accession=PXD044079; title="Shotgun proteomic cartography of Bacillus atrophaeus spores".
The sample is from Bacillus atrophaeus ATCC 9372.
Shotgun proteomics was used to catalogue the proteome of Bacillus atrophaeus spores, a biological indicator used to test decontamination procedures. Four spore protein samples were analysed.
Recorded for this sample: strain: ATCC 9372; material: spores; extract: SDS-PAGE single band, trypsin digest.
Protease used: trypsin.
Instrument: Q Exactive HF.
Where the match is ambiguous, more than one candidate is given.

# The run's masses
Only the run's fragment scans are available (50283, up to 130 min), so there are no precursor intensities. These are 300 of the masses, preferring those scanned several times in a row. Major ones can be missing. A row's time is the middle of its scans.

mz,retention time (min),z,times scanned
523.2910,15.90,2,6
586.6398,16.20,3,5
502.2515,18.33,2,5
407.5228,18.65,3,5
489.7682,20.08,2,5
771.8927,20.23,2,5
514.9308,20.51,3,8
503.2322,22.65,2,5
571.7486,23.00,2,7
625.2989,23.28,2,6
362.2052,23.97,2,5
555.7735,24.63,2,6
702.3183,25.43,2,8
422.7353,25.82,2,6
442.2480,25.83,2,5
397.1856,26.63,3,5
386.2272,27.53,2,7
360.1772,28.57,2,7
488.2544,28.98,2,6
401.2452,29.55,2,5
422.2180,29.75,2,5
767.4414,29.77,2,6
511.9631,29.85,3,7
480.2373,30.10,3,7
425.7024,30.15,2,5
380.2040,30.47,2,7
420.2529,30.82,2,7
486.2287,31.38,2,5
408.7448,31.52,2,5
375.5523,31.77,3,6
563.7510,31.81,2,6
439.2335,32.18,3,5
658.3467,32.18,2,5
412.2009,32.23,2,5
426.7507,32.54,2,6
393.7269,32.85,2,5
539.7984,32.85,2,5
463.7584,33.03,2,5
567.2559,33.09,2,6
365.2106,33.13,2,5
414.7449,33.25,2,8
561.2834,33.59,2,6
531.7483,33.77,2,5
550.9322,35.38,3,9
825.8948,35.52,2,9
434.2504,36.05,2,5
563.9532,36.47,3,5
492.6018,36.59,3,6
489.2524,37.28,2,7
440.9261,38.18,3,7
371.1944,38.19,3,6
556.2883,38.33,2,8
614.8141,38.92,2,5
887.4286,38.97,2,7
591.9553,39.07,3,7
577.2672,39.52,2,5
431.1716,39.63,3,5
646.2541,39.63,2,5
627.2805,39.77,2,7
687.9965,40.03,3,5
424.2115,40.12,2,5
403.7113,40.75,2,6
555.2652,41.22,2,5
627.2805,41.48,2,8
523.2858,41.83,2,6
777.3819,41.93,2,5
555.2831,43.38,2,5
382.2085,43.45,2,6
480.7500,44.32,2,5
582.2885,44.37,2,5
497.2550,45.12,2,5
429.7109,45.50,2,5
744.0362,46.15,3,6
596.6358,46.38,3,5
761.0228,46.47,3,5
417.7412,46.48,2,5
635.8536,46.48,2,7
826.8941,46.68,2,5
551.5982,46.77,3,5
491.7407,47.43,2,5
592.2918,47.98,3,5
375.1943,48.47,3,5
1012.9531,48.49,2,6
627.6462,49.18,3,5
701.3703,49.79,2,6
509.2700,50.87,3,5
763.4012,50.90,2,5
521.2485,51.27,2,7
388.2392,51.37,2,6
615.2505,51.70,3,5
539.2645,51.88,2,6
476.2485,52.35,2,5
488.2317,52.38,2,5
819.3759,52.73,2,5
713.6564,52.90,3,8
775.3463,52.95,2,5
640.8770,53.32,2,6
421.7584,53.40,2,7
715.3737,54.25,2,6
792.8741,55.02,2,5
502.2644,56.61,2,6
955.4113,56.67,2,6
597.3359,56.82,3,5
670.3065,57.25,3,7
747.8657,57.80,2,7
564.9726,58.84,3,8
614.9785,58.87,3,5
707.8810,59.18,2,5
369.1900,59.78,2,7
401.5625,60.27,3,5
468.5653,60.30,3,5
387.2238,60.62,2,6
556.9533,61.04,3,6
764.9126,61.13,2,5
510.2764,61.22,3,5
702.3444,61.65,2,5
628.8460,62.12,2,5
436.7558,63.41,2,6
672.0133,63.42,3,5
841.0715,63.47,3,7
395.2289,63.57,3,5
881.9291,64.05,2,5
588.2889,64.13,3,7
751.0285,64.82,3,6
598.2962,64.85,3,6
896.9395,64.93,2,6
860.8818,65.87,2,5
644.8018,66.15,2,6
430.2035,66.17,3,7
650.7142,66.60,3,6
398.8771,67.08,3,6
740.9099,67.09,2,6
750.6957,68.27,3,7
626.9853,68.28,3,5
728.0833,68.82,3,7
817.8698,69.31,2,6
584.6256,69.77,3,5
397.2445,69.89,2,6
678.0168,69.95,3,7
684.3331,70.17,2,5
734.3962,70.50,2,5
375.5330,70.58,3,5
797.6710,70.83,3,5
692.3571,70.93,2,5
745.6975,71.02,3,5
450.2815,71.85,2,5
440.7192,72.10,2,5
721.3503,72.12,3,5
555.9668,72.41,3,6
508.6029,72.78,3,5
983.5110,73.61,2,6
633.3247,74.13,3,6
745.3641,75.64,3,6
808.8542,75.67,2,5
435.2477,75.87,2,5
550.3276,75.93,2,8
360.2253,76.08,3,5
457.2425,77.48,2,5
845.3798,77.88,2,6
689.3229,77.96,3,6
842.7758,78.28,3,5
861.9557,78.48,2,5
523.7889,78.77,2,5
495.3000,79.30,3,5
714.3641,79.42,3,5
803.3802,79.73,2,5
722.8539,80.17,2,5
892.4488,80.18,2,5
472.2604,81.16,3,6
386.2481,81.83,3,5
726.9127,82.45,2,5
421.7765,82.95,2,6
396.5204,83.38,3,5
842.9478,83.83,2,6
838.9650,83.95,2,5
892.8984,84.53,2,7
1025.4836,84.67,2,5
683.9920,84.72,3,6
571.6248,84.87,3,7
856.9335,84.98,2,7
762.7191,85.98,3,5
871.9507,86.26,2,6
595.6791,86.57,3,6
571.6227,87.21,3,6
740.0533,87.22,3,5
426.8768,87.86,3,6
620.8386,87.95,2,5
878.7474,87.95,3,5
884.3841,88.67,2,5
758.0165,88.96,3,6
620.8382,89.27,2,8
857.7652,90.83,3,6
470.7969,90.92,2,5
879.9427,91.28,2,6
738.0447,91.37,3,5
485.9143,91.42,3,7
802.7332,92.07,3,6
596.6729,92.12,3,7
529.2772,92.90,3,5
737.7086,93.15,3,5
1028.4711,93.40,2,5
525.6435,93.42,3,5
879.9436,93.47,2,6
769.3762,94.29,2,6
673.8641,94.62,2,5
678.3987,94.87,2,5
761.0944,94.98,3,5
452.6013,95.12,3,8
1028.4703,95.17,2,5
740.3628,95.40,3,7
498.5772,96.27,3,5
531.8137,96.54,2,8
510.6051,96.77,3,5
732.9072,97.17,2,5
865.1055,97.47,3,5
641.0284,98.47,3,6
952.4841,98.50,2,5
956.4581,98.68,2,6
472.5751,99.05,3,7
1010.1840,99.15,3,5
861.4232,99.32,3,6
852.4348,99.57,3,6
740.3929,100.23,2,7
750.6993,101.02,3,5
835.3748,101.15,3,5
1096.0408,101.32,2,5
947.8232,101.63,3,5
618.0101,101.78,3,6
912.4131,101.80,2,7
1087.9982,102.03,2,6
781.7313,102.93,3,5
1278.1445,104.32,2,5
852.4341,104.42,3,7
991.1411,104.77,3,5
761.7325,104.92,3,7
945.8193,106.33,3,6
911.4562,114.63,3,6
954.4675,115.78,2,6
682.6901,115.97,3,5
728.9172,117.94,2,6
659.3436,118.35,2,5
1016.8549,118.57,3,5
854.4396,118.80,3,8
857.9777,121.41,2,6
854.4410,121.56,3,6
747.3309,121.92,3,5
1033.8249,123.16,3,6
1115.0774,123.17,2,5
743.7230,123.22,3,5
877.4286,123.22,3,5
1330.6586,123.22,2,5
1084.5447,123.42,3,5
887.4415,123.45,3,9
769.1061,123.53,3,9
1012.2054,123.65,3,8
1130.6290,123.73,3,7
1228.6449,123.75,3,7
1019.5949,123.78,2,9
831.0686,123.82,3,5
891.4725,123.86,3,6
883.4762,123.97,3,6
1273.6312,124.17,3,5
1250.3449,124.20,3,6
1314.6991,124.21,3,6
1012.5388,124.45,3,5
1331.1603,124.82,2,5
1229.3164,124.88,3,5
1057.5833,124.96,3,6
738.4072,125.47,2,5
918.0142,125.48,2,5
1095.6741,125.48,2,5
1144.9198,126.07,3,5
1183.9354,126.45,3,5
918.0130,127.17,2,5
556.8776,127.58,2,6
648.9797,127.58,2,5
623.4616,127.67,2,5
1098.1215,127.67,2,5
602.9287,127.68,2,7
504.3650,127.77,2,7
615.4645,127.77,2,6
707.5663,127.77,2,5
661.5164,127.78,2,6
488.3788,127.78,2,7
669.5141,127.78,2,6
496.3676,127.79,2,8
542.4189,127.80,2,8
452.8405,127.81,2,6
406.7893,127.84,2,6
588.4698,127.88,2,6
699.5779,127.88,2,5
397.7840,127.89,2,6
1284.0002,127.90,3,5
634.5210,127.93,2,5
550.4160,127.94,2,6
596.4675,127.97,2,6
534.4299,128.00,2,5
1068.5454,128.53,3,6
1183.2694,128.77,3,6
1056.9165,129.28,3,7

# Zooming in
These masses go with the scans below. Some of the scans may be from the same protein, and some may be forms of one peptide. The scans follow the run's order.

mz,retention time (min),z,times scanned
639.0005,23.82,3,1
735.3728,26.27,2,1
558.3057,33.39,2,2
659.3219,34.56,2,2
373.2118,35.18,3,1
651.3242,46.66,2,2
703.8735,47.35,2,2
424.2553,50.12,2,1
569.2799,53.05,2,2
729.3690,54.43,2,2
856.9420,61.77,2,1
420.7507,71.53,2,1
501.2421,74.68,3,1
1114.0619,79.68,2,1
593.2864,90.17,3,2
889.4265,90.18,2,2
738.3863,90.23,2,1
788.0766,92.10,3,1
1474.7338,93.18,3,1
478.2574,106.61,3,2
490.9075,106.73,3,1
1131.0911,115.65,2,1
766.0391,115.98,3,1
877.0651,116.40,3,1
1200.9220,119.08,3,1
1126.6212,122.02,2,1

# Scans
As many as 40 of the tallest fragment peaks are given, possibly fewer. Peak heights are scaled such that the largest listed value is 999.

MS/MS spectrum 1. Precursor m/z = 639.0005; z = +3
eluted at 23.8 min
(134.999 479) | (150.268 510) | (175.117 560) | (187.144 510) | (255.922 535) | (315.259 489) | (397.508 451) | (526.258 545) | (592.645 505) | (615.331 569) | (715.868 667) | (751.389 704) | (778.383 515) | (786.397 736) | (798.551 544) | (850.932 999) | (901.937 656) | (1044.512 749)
Peak identities: [(175.117, "y1 +R"), (615.331, "y11++"), (786.397, "y15++"), (850.932, "y16++ +E"), (187.144, "a2")]
Peptide call: LTEAAAEGKGEEKQAVQR
Confidence: 60%
Competing matches: none close

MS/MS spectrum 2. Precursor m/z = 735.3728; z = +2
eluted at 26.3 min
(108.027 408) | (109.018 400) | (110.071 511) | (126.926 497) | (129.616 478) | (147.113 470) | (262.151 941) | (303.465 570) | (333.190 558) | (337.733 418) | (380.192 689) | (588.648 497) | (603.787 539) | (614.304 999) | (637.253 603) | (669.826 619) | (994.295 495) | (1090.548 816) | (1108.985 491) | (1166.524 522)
Peak identities: [(147.113, "y1 +K"), (333.190, "y2 +W"), (1090.548, "y10"), (614.304, "y11++ +H"), (380.192, "b3 +IEH"), (669.826, "y12-H2O++"), (110.071, "immonium H")]
Peptide call: IEHGEEAKGSVWK
Confidence: 90%
Competing matches: none close

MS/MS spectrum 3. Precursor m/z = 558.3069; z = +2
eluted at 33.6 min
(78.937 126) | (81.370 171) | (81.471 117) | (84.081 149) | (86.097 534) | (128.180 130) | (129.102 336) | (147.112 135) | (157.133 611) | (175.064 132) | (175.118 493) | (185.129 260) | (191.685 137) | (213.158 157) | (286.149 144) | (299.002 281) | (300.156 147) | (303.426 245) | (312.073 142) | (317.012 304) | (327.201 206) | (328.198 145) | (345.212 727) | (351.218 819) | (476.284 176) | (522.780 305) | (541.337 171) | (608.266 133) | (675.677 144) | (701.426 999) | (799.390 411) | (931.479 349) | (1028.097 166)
Peak identities: [(175.118, "y1 +R"), (476.284, "y4 +TSI"), (701.426, "y6 +PK"), (351.218, "y6++"), (931.479, "y8 +DD"), (522.780, "y9++ +L"), (185.129, "b2 +AL"), (300.156, "b3 +D"), (157.133, "a2"), (327.201, "internal PKT"), (84.081, "immonium K-NH3"), (86.097, "immonium L/I")]
Peptide call: ALDDPKTSIR
Confidence: 99%
Competing matches: none close

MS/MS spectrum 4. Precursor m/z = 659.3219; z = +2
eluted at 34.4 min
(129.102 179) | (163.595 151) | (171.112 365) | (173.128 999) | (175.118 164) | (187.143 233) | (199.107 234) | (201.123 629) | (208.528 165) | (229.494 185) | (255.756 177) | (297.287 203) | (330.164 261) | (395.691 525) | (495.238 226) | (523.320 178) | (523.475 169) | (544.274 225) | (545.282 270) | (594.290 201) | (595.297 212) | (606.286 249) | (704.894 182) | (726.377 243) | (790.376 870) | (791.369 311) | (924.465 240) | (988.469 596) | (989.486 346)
Peak identities: [(606.286, "y5"), (790.376, "y7 +PS"), (395.691, "y7++"), (988.469, "y9 +PT"), (201.123, "b2 +SI"), (330.164, "b3 +E"), (129.102, "y1-H2O"), (726.377, "y7-CH4SO"), (173.128, "a2"), (171.112, "internal PT-CO"), (199.107, "internal PT")]
Peptide call: SIEPTPSPNTM(ox)K
Confidence: 90%
Competing matches: none close

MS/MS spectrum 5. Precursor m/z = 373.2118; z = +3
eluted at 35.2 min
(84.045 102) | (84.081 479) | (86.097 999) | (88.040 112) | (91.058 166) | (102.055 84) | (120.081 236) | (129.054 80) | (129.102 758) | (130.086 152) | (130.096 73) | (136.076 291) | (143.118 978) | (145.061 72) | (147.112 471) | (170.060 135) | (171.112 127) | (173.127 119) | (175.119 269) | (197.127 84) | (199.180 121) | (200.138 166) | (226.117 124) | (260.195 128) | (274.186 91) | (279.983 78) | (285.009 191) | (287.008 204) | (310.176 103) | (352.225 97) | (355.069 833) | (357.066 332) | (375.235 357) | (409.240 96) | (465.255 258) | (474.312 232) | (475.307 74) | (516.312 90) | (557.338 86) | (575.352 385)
Peak identities: [(175.119, "y1 +R"), (274.186, "y2 +V"), (375.235, "y3 +T"), (575.352, "y5 +TV"), (352.225, "y6++ +K"), (171.112, "b2 +GL"), (557.338, "y5-H2O"), (465.255, "y8-H2O++"), (143.118, "a2"), (84.045, "immonium E-H2O"), (84.081, "immonium K-NH3"), (86.097, "immonium L/I"), (88.040, "immonium D"), (102.055, "immonium E")]
Peptide call: GLEDKTVTVR
Confidence: 99%
Competing matches: none close

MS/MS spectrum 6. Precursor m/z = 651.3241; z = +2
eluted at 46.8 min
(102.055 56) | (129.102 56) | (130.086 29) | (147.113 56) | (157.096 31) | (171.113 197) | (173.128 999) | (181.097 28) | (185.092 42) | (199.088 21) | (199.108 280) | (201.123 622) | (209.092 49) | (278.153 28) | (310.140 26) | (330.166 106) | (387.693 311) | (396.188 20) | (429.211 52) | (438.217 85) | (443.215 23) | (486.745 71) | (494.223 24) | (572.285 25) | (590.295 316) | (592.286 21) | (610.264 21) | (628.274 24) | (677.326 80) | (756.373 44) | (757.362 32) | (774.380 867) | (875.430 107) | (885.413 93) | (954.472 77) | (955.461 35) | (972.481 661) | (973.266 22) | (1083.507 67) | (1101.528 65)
Against scan 4, this peptide measures about 16.00 Da lighter. Shared peaks include scan 4's b2 and b3. Shifted by that mass, divided by the ion's charge: that scan's y5 to 590.295, y7 to 774.380, y7++ to 387.693, y9 to 972.481.
Peak identities: [(147.113, "y1 +K"), (278.153, "y2 +M"), (590.295, "y5 +PNT"), (677.326, "y6 +S"), (774.380, "y7 +P"), (387.693, "y7++"), (875.430, "y8 +T"), (438.217, "y8++"), (972.481, "y9 +P"), (486.745, "y9++"), (1101.528, "y10 +E"), (201.123, "b2 +SI"), (330.166, "b3 +E"), (129.102, "y1-H2O"), (130.086, "y1-NH3"), (572.285, "y5-H2O"), (756.373, "y7-H2O"), (429.211, "y8-H2O++"), (954.472, "y9-H2O"), (955.461, "y9-NH3"), (1083.507, "y10-H2O"), (173.128, "a2"), (157.096, "internal PS-CO"), (171.113, "internal PT-CO"), (181.097, "internal PT-H2O"), (185.092, "internal PS"), (199.108, "internal PT"), (396.188, "internal PSPN"), (628.274, "internal PSPNTM"), (102.055, "immonium E")]
Peptide call: SIEPTPSPNTMK
Confidence: 99%
Competing matches: none close

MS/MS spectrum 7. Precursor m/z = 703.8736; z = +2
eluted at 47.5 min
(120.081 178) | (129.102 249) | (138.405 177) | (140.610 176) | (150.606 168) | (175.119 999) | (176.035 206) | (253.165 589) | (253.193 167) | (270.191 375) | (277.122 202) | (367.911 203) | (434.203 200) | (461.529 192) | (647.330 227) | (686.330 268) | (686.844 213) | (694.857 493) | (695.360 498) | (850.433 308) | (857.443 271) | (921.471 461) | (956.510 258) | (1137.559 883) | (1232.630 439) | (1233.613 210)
Peak identities: [(175.119, "y1 +R"), (850.433, "y7"), (921.471, "y8 +A"), (1137.559, "y10 +SE"), (647.330, "y11++ +R"), (270.191, "b2 +LR"), (857.443, "b8"), (956.510, "b9 +V"), (1232.630, "b11 +FE"), (434.203, "y3-NH3"), (253.165, "b2-NH3"), (694.857, "parent-H2O++"), (695.360, "parent-NH3++"), (120.081, "immonium F")]
Peptide call: LRSEASNVVFER
Confidence: 99%
Competing matches: none close

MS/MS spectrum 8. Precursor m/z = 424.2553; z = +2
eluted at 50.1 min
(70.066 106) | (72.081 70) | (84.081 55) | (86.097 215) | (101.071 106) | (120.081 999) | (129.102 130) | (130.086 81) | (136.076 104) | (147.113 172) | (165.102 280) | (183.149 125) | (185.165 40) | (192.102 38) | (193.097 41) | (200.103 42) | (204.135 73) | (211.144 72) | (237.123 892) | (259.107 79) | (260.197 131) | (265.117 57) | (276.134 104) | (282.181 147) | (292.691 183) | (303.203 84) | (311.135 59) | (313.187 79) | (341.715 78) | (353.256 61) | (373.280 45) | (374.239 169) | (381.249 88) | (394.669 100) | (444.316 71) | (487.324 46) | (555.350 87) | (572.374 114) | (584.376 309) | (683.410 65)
Peak identities: [(147.113, "y1 +K"), (260.197, "y2 +L"), (373.280, "y3 +I"), (444.316, "y4 +A"), (572.374, "y5 +Q"), (276.134, "b2 +FQ"), (129.102, "y1-H2O"), (130.086, "y1-NH3"), (555.350, "y5-NH3"), (683.410, "y6-NH3"), (259.107, "b2-NH3"), (313.187, "internal QAI"), (84.081, "immonium K-NH3"), (86.097, "immonium L/I"), (101.071, "immonium Q"), (120.081, "immonium F")]
Peptide call: FQQAILK
Confidence: 99%
Competing matches: none close
Apparently also in the isolation window: TYPIAVGK (2+, m/z 424.75): y2 204.135, b2 265.117, y3 303.203, y4 374.239, y5 487.324, y6 584.376

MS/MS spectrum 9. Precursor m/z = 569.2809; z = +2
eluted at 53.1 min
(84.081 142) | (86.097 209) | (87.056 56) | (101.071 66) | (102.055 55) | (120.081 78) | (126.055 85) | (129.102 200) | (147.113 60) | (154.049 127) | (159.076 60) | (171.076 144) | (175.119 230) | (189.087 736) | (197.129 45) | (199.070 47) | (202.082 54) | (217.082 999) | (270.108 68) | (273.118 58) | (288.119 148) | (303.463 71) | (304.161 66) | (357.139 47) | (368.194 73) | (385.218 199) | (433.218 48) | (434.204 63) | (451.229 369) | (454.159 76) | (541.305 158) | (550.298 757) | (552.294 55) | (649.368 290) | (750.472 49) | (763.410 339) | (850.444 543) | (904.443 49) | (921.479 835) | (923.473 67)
Compared with scan 7, this peptide measures about 269.19 Da lighter. The peaks in common include scan 7's y1, y7 and y8.
Peak identities: [(175.119, "y1 +R"), (304.161, "y2 +E"), (451.229, "y3 +F"), (550.298, "y4 +V"), (649.368, "y5 +V"), (763.410, "y6 +N"), (850.444, "y7 +S"), (921.479, "y8 +A"), (217.082, "b2 +SE"), (288.119, "b3 +A"), (433.218, "y3-H2O"), (434.204, "y3-NH3"), (199.070, "b2-H2O"), (270.108, "b3-H2O"), (357.139, "b4-H2O"), (189.087, "a2"), (159.076, "internal AS"), (202.082, "internal SN"), (273.118, "internal ASN"), (87.056, "immonium N"), (102.055, "immonium E"), (120.081, "immonium F")]
Peptide call: SEASNVVFER
Confidence: 99%
Competing matches: none close

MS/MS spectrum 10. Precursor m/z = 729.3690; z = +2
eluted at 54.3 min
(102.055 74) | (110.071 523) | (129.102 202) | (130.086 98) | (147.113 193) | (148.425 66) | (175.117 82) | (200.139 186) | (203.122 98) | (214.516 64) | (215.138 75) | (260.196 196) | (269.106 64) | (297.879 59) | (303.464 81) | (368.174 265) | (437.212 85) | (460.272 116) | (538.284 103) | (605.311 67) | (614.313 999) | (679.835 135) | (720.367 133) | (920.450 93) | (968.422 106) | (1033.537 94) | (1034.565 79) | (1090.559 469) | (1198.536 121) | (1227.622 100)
Peak identities: [(147.113, "y1 +K"), (260.196, "y2 +L"), (460.272, "y4 +AE"), (920.450, "y8"), (1033.537, "y9 +L"), (1090.559, "y10 +G"), (1227.622, "y11 +H"), (614.313, "y11++"), (679.835, "y12++ +M"), (368.174, "b3 +VMH"), (538.284, "b5 +GL"), (1198.536, "b11"), (129.102, "y1-H2O"), (130.086, "y1-NH3"), (605.311, "y11-H2O++"), (203.122, "a2"), (720.367, "parent-H2O++"), (269.106, "internal MH"), (437.212, "internal HGLE"), (102.055, "immonium E"), (110.071, "immonium H")]
Peptide call: VMHGLETTEAELK
Confidence: 99%
Competing matches: none close

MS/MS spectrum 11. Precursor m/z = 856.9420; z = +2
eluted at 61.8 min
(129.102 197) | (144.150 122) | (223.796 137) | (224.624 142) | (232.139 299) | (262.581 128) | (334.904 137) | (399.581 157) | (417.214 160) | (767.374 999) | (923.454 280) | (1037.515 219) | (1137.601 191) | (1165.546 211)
Peak identities: [(232.139, "y2 +GR"), (767.374, "y7"), (923.454, "y9 +GV"), (1037.515, "y10 +N"), (417.214, "b4-H2O")]
Peptide call: LGYTIQNGVPVHSDGR
Confidence: 90%
Competing matches: none close

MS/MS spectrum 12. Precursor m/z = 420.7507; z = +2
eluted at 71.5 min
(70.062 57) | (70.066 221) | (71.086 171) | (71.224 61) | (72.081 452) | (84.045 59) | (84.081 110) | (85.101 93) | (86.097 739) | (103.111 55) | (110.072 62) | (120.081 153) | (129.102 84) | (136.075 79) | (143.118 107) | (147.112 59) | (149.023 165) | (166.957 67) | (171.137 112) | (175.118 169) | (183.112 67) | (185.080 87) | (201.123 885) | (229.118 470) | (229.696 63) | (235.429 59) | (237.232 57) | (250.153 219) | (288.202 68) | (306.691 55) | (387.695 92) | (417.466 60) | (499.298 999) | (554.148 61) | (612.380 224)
Peak identities: [(175.118, "y1 +R"), (499.298, "y4 +PQV"), (250.153, "y4++"), (612.380, "y5 +L"), (306.691, "y5++"), (229.118, "b2 +DI"), (201.123, "a2"), (70.066, "immonium P"), (72.081, "immonium V"), (84.045, "immonium Q-NH3"), (86.097, "immonium L/I")]
Peptide call: DILPQVR
Confidence: 80%
Competing matches: none close

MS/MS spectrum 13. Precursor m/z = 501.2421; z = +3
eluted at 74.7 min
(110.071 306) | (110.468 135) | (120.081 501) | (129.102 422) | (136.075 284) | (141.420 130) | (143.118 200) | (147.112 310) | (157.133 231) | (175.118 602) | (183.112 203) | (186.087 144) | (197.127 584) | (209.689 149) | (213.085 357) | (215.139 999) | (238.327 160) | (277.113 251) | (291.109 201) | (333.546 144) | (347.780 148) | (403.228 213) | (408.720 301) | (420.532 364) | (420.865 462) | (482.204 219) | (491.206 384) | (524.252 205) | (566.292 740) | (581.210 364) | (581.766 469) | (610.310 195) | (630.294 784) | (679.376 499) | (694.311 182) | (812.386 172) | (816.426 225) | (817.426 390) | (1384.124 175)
Peak identities: [(175.118, "y1 +R"), (403.228, "y3 +ID"), (566.292, "y4 +Y"), (679.376, "y5 +L"), (816.426, "y6 +H"), (408.720, "y6++"), (524.252, "y8++ +AC(cam)"), (581.766, "y9++ +D"), (630.294, "y10++ +P"), (420.532, "y10+++"), (215.139, "a2"), (213.085, "internal PD"), (581.210, "internal PDAC(cam)H"), (110.071, "immonium H"), (136.075, "immonium Y"), (420.865, "y10+++ isotope")]
Peptide call: ELPDAC(cam)HLYIDR
Confidence: 99%
Competing matches: none close

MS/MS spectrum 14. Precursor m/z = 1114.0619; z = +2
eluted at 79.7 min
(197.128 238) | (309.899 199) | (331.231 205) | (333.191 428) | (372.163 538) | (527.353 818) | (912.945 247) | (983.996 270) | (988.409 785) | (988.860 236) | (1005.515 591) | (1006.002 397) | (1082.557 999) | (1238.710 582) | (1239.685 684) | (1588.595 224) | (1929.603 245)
Peak identities: [(331.231, "y3 +LAK"), (527.353, "y5 +PV"), (372.163, "b3 +YAH"), (988.409, "b8")]
Peptide call: YAHLEQMDPKEEDIPVLAK as its M+1 isotope
Confidence: 60%
Competing matches: none close

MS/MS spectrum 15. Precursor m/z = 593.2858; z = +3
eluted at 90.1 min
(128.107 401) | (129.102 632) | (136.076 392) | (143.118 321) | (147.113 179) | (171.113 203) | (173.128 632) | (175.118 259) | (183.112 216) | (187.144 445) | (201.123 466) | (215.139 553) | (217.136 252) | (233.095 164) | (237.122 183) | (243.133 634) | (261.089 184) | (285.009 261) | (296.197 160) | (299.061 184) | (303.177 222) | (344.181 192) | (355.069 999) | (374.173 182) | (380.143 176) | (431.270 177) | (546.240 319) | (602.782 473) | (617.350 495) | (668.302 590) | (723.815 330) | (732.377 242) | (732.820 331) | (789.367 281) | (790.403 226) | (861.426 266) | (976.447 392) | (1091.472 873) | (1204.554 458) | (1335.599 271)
Peak identities: [(175.118, "y1 +R"), (303.177, "y2 +Q"), (431.270, "y3 +K"), (617.350, "y4 +W"), (732.377, "y5 +D"), (861.426, "y6 +E"), (976.447, "y7 +D"), (1091.472, "y8 +D"), (546.240, "y8++"), (1204.554, "y9 +L"), (602.782, "y9++"), (1335.599, "y10 +M"), (668.302, "y10++"), (732.820, "y11++ +E"), (789.367, "y12++ +L"), (201.123, "b2 +VT"), (723.815, "y11-H2O++"), (183.112, "b2-H2O"), (296.197, "b3-H2O"), (173.128, "a2"), (187.144, "internal TL-CO"), (215.139, "internal TL"), (233.095, "internal EM-CO"), (243.133, "internal LE"), (261.089, "internal EM"), (344.181, "internal TLE"), (374.173, "internal LEM")]
Peptide call: VTLEMLDDEDWKQR
Confidence: 99%
Competing matches: none close

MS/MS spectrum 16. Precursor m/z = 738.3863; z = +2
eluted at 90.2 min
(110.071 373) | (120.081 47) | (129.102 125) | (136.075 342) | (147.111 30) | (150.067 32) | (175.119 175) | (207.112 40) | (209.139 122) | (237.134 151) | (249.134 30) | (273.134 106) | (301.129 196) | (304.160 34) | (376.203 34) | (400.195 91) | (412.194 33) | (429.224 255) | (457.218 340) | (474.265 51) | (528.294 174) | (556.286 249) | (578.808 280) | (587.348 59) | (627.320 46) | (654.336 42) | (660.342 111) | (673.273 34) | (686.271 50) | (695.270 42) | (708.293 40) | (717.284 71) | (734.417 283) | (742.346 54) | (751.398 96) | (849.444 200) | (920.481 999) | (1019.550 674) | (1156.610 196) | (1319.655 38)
Peak identities: [(175.119, "y1 +R"), (304.160, "y2 +E"), (474.265, "y4 +AV"), (587.348, "y5 +L"), (734.417, "y6 +F"), (849.444, "y7 +D"), (920.481, "y8 +A"), (1019.550, "y9 +V"), (1156.610, "y10 +H"), (578.808, "y10++"), (660.342, "y11++ +Y"), (457.218, "b4"), (556.286, "b5 +V"), (627.320, "b6 +A"), (742.346, "b7 +D"), (129.102, "a2"), (429.224, "a4"), (528.294, "a5"), (209.139, "internal HV-CO"), (237.134, "internal HV"), (273.134, "internal YH-CO"), (301.129, "internal YH"), (400.195, "internal VYH"), (110.071, "immonium H"), (120.081, "immonium F"), (136.075, "immonium Y")]
Peptide call: GVYHVADFLAVER
Confidence: 99%
Competing matches: none close

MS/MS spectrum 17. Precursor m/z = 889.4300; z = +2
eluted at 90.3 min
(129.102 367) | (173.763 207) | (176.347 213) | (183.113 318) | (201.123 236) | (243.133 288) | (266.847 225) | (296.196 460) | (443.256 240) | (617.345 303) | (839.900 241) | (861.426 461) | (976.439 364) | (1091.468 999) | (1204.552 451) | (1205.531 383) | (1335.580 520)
Same neutral mass as scan 15, in a different charge state and at about the same time. Recurring here: scan 15's b2, y4, y6, y7, y8, y9 and y10.
Peak identities: [(617.345, "y4"), (861.426, "y6 +ED"), (976.439, "y7 +D"), (1091.468, "y8 +D"), (1204.552, "y9 +L"), (1335.580, "y10 +M"), (839.900, "y13++ +TLE"), (201.123, "b2 +VT"), (443.256, "b4 +LE"), (183.113, "b2-H2O"), (296.196, "b3-H2O"), (243.133, "internal LE")]
Peptide call: VTLEMLDDEDWKQR
Confidence: 90%
Competing matches: none close

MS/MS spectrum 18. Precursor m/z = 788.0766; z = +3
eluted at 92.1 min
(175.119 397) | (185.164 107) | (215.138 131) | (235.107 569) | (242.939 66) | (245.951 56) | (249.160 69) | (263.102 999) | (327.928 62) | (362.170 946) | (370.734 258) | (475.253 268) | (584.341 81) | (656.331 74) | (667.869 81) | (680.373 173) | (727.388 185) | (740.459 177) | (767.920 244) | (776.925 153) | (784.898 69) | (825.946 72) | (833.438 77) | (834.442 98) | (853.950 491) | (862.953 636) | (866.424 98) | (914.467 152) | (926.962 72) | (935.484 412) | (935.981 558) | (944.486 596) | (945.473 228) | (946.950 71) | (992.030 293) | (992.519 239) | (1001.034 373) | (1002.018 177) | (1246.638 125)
Peak identities: [(175.119, "y1 +R"), (740.459, "y6"), (370.734, "y6++"), (727.388, "y13++"), (776.925, "y14++ +V"), (834.442, "y15++ +D"), (862.953, "y16++ +G"), (944.486, "y17++ +Y"), (1001.034, "y18++ +L"), (263.102, "b2 +DF"), (362.170, "b3 +V"), (475.253, "b4 +L"), (667.869, "y12-H2O++"), (767.920, "y14-H2O++"), (853.950, "y16-H2O++"), (935.484, "y17-H2O++"), (935.981, "y17-NH3++"), (992.030, "y18-H2O++"), (992.519, "y18-NH3++"), (235.107, "a2"), (215.138, "internal TL")]
Peptide call: DFVLYGDVTGETLPDGRPVRR
Confidence: 90%
Competing matches: none close

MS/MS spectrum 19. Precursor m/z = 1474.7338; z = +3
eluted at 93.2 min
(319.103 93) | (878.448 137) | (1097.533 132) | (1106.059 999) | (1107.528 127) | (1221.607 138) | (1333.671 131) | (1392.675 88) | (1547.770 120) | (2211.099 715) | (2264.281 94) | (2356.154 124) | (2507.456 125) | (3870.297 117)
Peak identities: -
Peptide call: no peptide assigned

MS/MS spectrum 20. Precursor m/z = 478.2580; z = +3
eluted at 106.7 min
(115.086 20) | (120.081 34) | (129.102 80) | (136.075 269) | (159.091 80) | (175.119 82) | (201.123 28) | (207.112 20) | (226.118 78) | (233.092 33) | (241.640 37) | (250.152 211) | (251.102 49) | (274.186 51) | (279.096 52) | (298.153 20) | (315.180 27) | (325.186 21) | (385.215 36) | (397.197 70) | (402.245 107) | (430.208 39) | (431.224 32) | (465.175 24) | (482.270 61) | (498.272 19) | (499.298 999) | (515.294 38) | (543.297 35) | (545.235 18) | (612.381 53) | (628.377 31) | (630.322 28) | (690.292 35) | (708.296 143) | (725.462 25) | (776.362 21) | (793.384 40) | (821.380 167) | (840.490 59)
Peak identities: [(175.119, "y1 +R"), (274.186, "y2 +V"), (402.245, "y3 +Q"), (499.298, "y4 +P"), (250.152, "y4++"), (612.381, "y5 +L"), (725.462, "y6 +I"), (840.490, "y7 +D"), (279.096, "b2 +YD"), (465.175, "b3 +W"), (708.296, "b5 +KD"), (821.380, "b6 +I"), (385.215, "y3-NH3"), (482.270, "y4-NH3"), (241.640, "y4-NH3++"), (690.292, "b5-H2O"), (251.102, "a2"), (793.384, "a6"), (226.118, "internal PQ"), (315.180, "internal WK"), (325.186, "internal PQV"), (430.208, "internal DWK"), (545.235, "internal DWKD"), (136.075, "immonium Y"), (159.091, "immonium W")]
Peptide call: YDWKDILPQVR
Confidence: 99%
Competing matches: none close

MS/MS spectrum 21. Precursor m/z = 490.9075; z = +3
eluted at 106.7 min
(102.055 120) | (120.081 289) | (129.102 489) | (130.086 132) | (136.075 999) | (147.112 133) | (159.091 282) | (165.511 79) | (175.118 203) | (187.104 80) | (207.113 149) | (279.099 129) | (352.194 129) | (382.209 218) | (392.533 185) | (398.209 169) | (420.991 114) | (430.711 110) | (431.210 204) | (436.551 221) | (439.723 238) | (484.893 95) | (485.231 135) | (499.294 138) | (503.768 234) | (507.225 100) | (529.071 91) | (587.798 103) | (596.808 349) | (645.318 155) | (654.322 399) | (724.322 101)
Against scan 20, this peptide measures about 37.95 Da heavier. Shared peaks include that scan's b2, y1 and y4.
Peak identities: [(175.118, "y1 +R"), (499.294, "y4 +PQV"), (439.723, "y7++ +D(ca)IL"), (503.768, "y8++ +K"), (596.808, "y9++ +W"), (398.209, "y9+++"), (654.322, "y10++ +D"), (436.551, "y10+++"), (279.099, "b2 +YD"), (430.711, "y7-H2O++"), (431.210, "y7-NH3++"), (587.798, "y9-H2O++"), (645.318, "y10-H2O++"), (485.231, "parent-NH3+++"), (136.075, "immonium Y"), (159.091, "immonium W")]
Peptide call: YDWKDILPQVR with a calcium ion in place of two protons (+37.947 Da); the site is not settled
Confidence: 90%
Competing matches: none close

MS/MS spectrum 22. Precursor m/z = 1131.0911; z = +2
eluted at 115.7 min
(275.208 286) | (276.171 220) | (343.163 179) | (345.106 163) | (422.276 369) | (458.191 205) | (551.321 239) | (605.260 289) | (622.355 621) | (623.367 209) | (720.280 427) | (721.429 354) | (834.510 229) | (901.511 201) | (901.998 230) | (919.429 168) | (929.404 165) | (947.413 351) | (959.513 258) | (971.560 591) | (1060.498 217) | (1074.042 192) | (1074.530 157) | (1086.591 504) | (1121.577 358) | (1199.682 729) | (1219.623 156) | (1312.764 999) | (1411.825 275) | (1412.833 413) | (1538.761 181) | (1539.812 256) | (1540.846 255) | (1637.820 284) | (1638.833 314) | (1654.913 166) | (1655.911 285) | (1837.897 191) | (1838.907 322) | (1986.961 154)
Peak identities: -
Peptide call: no confident match

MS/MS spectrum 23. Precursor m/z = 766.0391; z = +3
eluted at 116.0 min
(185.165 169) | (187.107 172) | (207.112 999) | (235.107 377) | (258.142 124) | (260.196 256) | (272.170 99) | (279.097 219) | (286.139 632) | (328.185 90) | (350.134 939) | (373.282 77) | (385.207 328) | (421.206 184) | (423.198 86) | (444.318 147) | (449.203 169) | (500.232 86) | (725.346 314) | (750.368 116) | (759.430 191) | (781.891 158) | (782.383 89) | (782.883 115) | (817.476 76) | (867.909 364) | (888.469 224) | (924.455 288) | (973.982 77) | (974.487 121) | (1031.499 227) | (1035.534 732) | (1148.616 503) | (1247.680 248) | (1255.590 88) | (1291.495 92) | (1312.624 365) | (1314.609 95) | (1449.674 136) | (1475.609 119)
Peak identities: [(260.196, "y2 +IK"), (373.282, "y3 +L"), (444.318, "y4 +A"), (817.476, "y7 +EMI"), (1255.590, "y10 +C(cam)YD"), (1312.624, "y11 +G"), (1449.674, "y12 +H"), (725.346, "y12++"), (781.891, "y13++ +I"), (867.909, "y15++ +GD"), (924.455, "y16++ +I"), (973.982, "y17++ +V"), (1031.499, "y18++ +D"), (235.107, "b2 +AY"), (350.134, "b3 +D"), (449.203, "b4 +V"), (207.112, "a2"), (421.206, "a4"), (279.097, "internal YD"), (286.139, "internal IGD"), (328.185, "internal DVI"), (385.207, "internal DVIG"), (423.198, "internal GDIH"), (974.487, "y17++ isotope")]
Peptide call: AYDVIGDIHGC(cam)YDEMIALIK
Confidence: 99%
Competing matches: none close

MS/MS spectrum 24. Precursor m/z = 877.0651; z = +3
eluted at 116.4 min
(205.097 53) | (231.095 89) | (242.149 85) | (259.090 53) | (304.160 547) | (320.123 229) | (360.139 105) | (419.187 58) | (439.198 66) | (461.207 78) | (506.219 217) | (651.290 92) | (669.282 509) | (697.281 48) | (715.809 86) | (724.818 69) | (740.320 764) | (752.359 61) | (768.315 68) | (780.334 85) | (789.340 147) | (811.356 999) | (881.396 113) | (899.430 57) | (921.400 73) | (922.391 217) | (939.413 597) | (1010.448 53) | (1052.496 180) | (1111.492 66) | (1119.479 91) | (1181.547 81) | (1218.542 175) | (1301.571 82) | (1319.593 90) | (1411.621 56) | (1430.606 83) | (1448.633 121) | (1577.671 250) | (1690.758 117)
Peak identities: [(304.160, "y2 +ER"), (419.187, "y3 +D"), (506.219, "y4 +S"), (669.282, "y5 +Y"), (740.320, "y6 +A"), (811.356, "y7 +A"), (939.413, "y8 +Q"), (1052.496, "y9 +L"), (1181.547, "y10 +E"), (1411.621, "y12 +TE"), (205.097, "b2 +FG"), (320.123, "b3 +D"), (697.281, "b6 +FTE"), (1119.479, "b10"), (1218.542, "b11 +V"), (1319.593, "b12 +T"), (1448.633, "b13 +E"), (724.818, "b13++"), (1577.671, "b14 +E"), (789.340, "b14++"), (1690.758, "b15 +L"), (921.400, "y8-H2O"), (922.391, "y8-NH3"), (461.207, "y8-H2O++"), (1301.571, "b12-H2O"), (651.290, "b12-H2O++"), (1430.606, "b13-H2O"), (715.809, "b13-H2O++"), (780.334, "b14-H2O++"), (231.095, "internal TE"), (242.149, "internal LQ"), (259.090, "internal EE"), (360.139, "internal TEE")]
Peptide call: FGDFTEIGHDVTEELQAAYSDER
Confidence: 99%
Competing matches: none close

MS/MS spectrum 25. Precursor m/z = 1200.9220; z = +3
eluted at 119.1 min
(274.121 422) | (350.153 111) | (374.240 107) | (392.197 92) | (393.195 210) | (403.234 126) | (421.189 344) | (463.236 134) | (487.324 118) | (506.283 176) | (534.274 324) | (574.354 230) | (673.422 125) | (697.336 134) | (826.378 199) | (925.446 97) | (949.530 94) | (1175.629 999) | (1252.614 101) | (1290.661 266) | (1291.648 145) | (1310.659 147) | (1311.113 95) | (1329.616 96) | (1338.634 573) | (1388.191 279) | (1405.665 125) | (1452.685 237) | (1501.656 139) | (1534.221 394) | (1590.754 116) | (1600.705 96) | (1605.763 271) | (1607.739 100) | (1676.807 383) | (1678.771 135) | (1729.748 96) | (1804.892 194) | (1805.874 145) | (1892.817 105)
Peak identities: [(374.240, "y3 +QVK"), (487.324, "y4 +L"), (574.354, "y5 +S"), (673.422, "y6 +V"), (949.530, "y8 +FE"), (1175.629, "y10 +PE"), (1290.661, "y11 +D"), (1405.665, "y12 +D"), (1605.763, "y14 +AE"), (1676.807, "y15 +A"), (1804.892, "y16 +K"), (1252.614, "y23++"), (1338.634, "y25++ +GD"), (1388.191, "y26++ +V"), (1452.685, "y27++ +E"), (1534.221, "y28++ +Y"), (1590.754, "y29++ +L"), (274.121, "b3 +AAM"), (421.189, "b4 +F"), (534.274, "b5 +L"), (697.336, "b6 +Y"), (826.378, "b7 +E"), (925.446, "b8 +V"), (393.195, "a4"), (350.153, "internal AMF"), (392.197, "internal MFL"), (463.236, "internal AMFL")]
Peptide call: AAMFLYEVGDESAVEALKAAEDDPEFEVSLQVK
Confidence: 90%
Competing matches: none close

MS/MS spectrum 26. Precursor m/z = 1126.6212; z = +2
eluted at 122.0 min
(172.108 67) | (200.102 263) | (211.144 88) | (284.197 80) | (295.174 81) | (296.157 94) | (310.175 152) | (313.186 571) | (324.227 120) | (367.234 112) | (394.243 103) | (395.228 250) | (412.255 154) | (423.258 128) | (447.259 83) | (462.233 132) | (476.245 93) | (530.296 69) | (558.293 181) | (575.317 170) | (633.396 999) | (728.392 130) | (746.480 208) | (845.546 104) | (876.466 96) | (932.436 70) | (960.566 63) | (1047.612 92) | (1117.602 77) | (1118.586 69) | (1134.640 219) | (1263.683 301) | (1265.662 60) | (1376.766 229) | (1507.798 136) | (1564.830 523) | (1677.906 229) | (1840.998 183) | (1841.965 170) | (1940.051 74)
Peak identities: [(310.175, "y2 +YK"), (423.258, "y3 +L"), (633.396, "y5 +PL"), (746.480, "y6 +L"), (845.546, "y7 +V"), (960.566, "y8 +D"), (1047.612, "y9 +S"), (1134.640, "y10 +S"), (1263.683, "y11 +E"), (1376.766, "y12 +I"), (1507.798, "y13 +M"), (1564.830, "y14 +G"), (1677.906, "y15 +L"), (1840.998, "y16 +Y"), (1940.051, "y17 +V"), (200.102, "b2 +QA"), (313.186, "b3 +I"), (412.255, "b4 +V"), (575.317, "b5 +Y"), (876.466, "b8 +LGM"), (1118.586, "b10 +IE"), (295.174, "b3-H2O"), (296.157, "b3-NH3"), (394.243, "b4-H2O"), (395.228, "b4-NH3"), (558.293, "b5-NH3"), (728.392, "b7-NH3"), (172.108, "a2"), (1117.602, "parent-H2O++"), (211.144, "internal LP"), (284.197, "internal AIV"), (324.227, "internal LPL"), (447.259, "internal AIVY")]
Peptide call: QAIVYLGMIESSDVLPLLYK
Confidence: 99%
Competing matches: none close

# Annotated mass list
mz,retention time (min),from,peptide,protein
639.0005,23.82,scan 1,LTEAAAEGKGEEKQAVQR (uncertain),"Lyase (A0ABM5LXT6), if the peptide is right"
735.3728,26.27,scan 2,IEHGEEAKGSVWK,Lyase (A0ABM5LXT6)
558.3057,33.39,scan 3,ALDDPKTSIR,Lyase (A0ABM5LXT6)
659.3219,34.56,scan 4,SIEPTPSPNTM(ox)K,Lyase (A0ABM5LXT6)
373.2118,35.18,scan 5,GLEDKTVTVR,Lyase (A0ABM5LXT6)
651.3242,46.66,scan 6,SIEPTPSPNTMK,Lyase (A0ABM5LXT6)
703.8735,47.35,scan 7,LRSEASNVVFER,Lyase (A0ABM5LXT6)
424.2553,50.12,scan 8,FQQAILK,Lyase (A0ABM5LXT6)
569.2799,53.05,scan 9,SEASNVVFER,Lyase (A0ABM5LXT6)
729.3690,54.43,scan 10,VMHGLETTEAELK,prpE
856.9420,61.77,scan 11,LGYTIQNGVPVHSDGR,prpE
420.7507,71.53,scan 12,DILPQVR (uncertain),"Lyase (A0ABM5LXT6), if the peptide is right"
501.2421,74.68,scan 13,ELPDAC(cam)HLYIDR,Ribonuclease (A0ABN3ZCS6)
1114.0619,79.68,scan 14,YAHLEQMDPKEEDIPVLAK as its M+1 isotope (uncertain),"Lyase (A0ABM5LXT6), if the peptide is right"
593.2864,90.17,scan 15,VTLEMLDDEDWKQR,Lyase (A0ABM5LXT6)
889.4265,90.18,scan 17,VTLEMLDDEDWKQR,Lyase (A0ABM5LXT6)
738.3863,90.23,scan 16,GVYHVADFLAVER,Lyase (A0ABM5LXT6)
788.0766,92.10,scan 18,DFVLYGDVTGETLPDGRPVRR,prpE
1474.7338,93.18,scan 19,unassigned,-
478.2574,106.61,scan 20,YDWKDILPQVR,Lyase (A0ABM5LXT6)
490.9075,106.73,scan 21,YDWKDILPQVR with a calcium ion in place of two protons (+37.947 Da); the site is not settled,Lyase (A0ABM5LXT6)
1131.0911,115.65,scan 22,unassigned,-
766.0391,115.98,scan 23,AYDVIGDIHGC(cam)YDEMIALIK,prpE
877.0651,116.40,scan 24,FGDFTEIGHDVTEELQAAYSDER,Lyase (A0ABM5LXT6)
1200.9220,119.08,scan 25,AAMFLYEVGDESAVEALKAAEDDPEFEVSLQVK,Lyase (A0ABM5LXT6)
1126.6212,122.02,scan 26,QAIVYLGMIESSDVLPLLYK,Lyase (A0ABM5LXT6)

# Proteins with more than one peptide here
- Scans 2, 3, 4, 5, 6, 7, 8, 9, 15, 16, 17, 20, 21, 24, 25 and 26: 13 peptides of Lyase (BATR1942_08790, A0ABM5LXT6). These scans cover residues 5-16, 54-66, 70-80, 134-152, 161-183, 209-222, 242-251, 253-282, 316-348 and 354-366 of its 376 residues. Scans 1, 12 and 14 may belong here too.
- Scans 10, 11, 18 and 23: 4 peptides of Bis(5'-nucleosyl)-tetraphosphatase PrpE [asymmetrical] (prpE, A0ABM5LV79). These scans cover residues 2-21, 23-38, 91-103 and 156-176 of its 244 residues.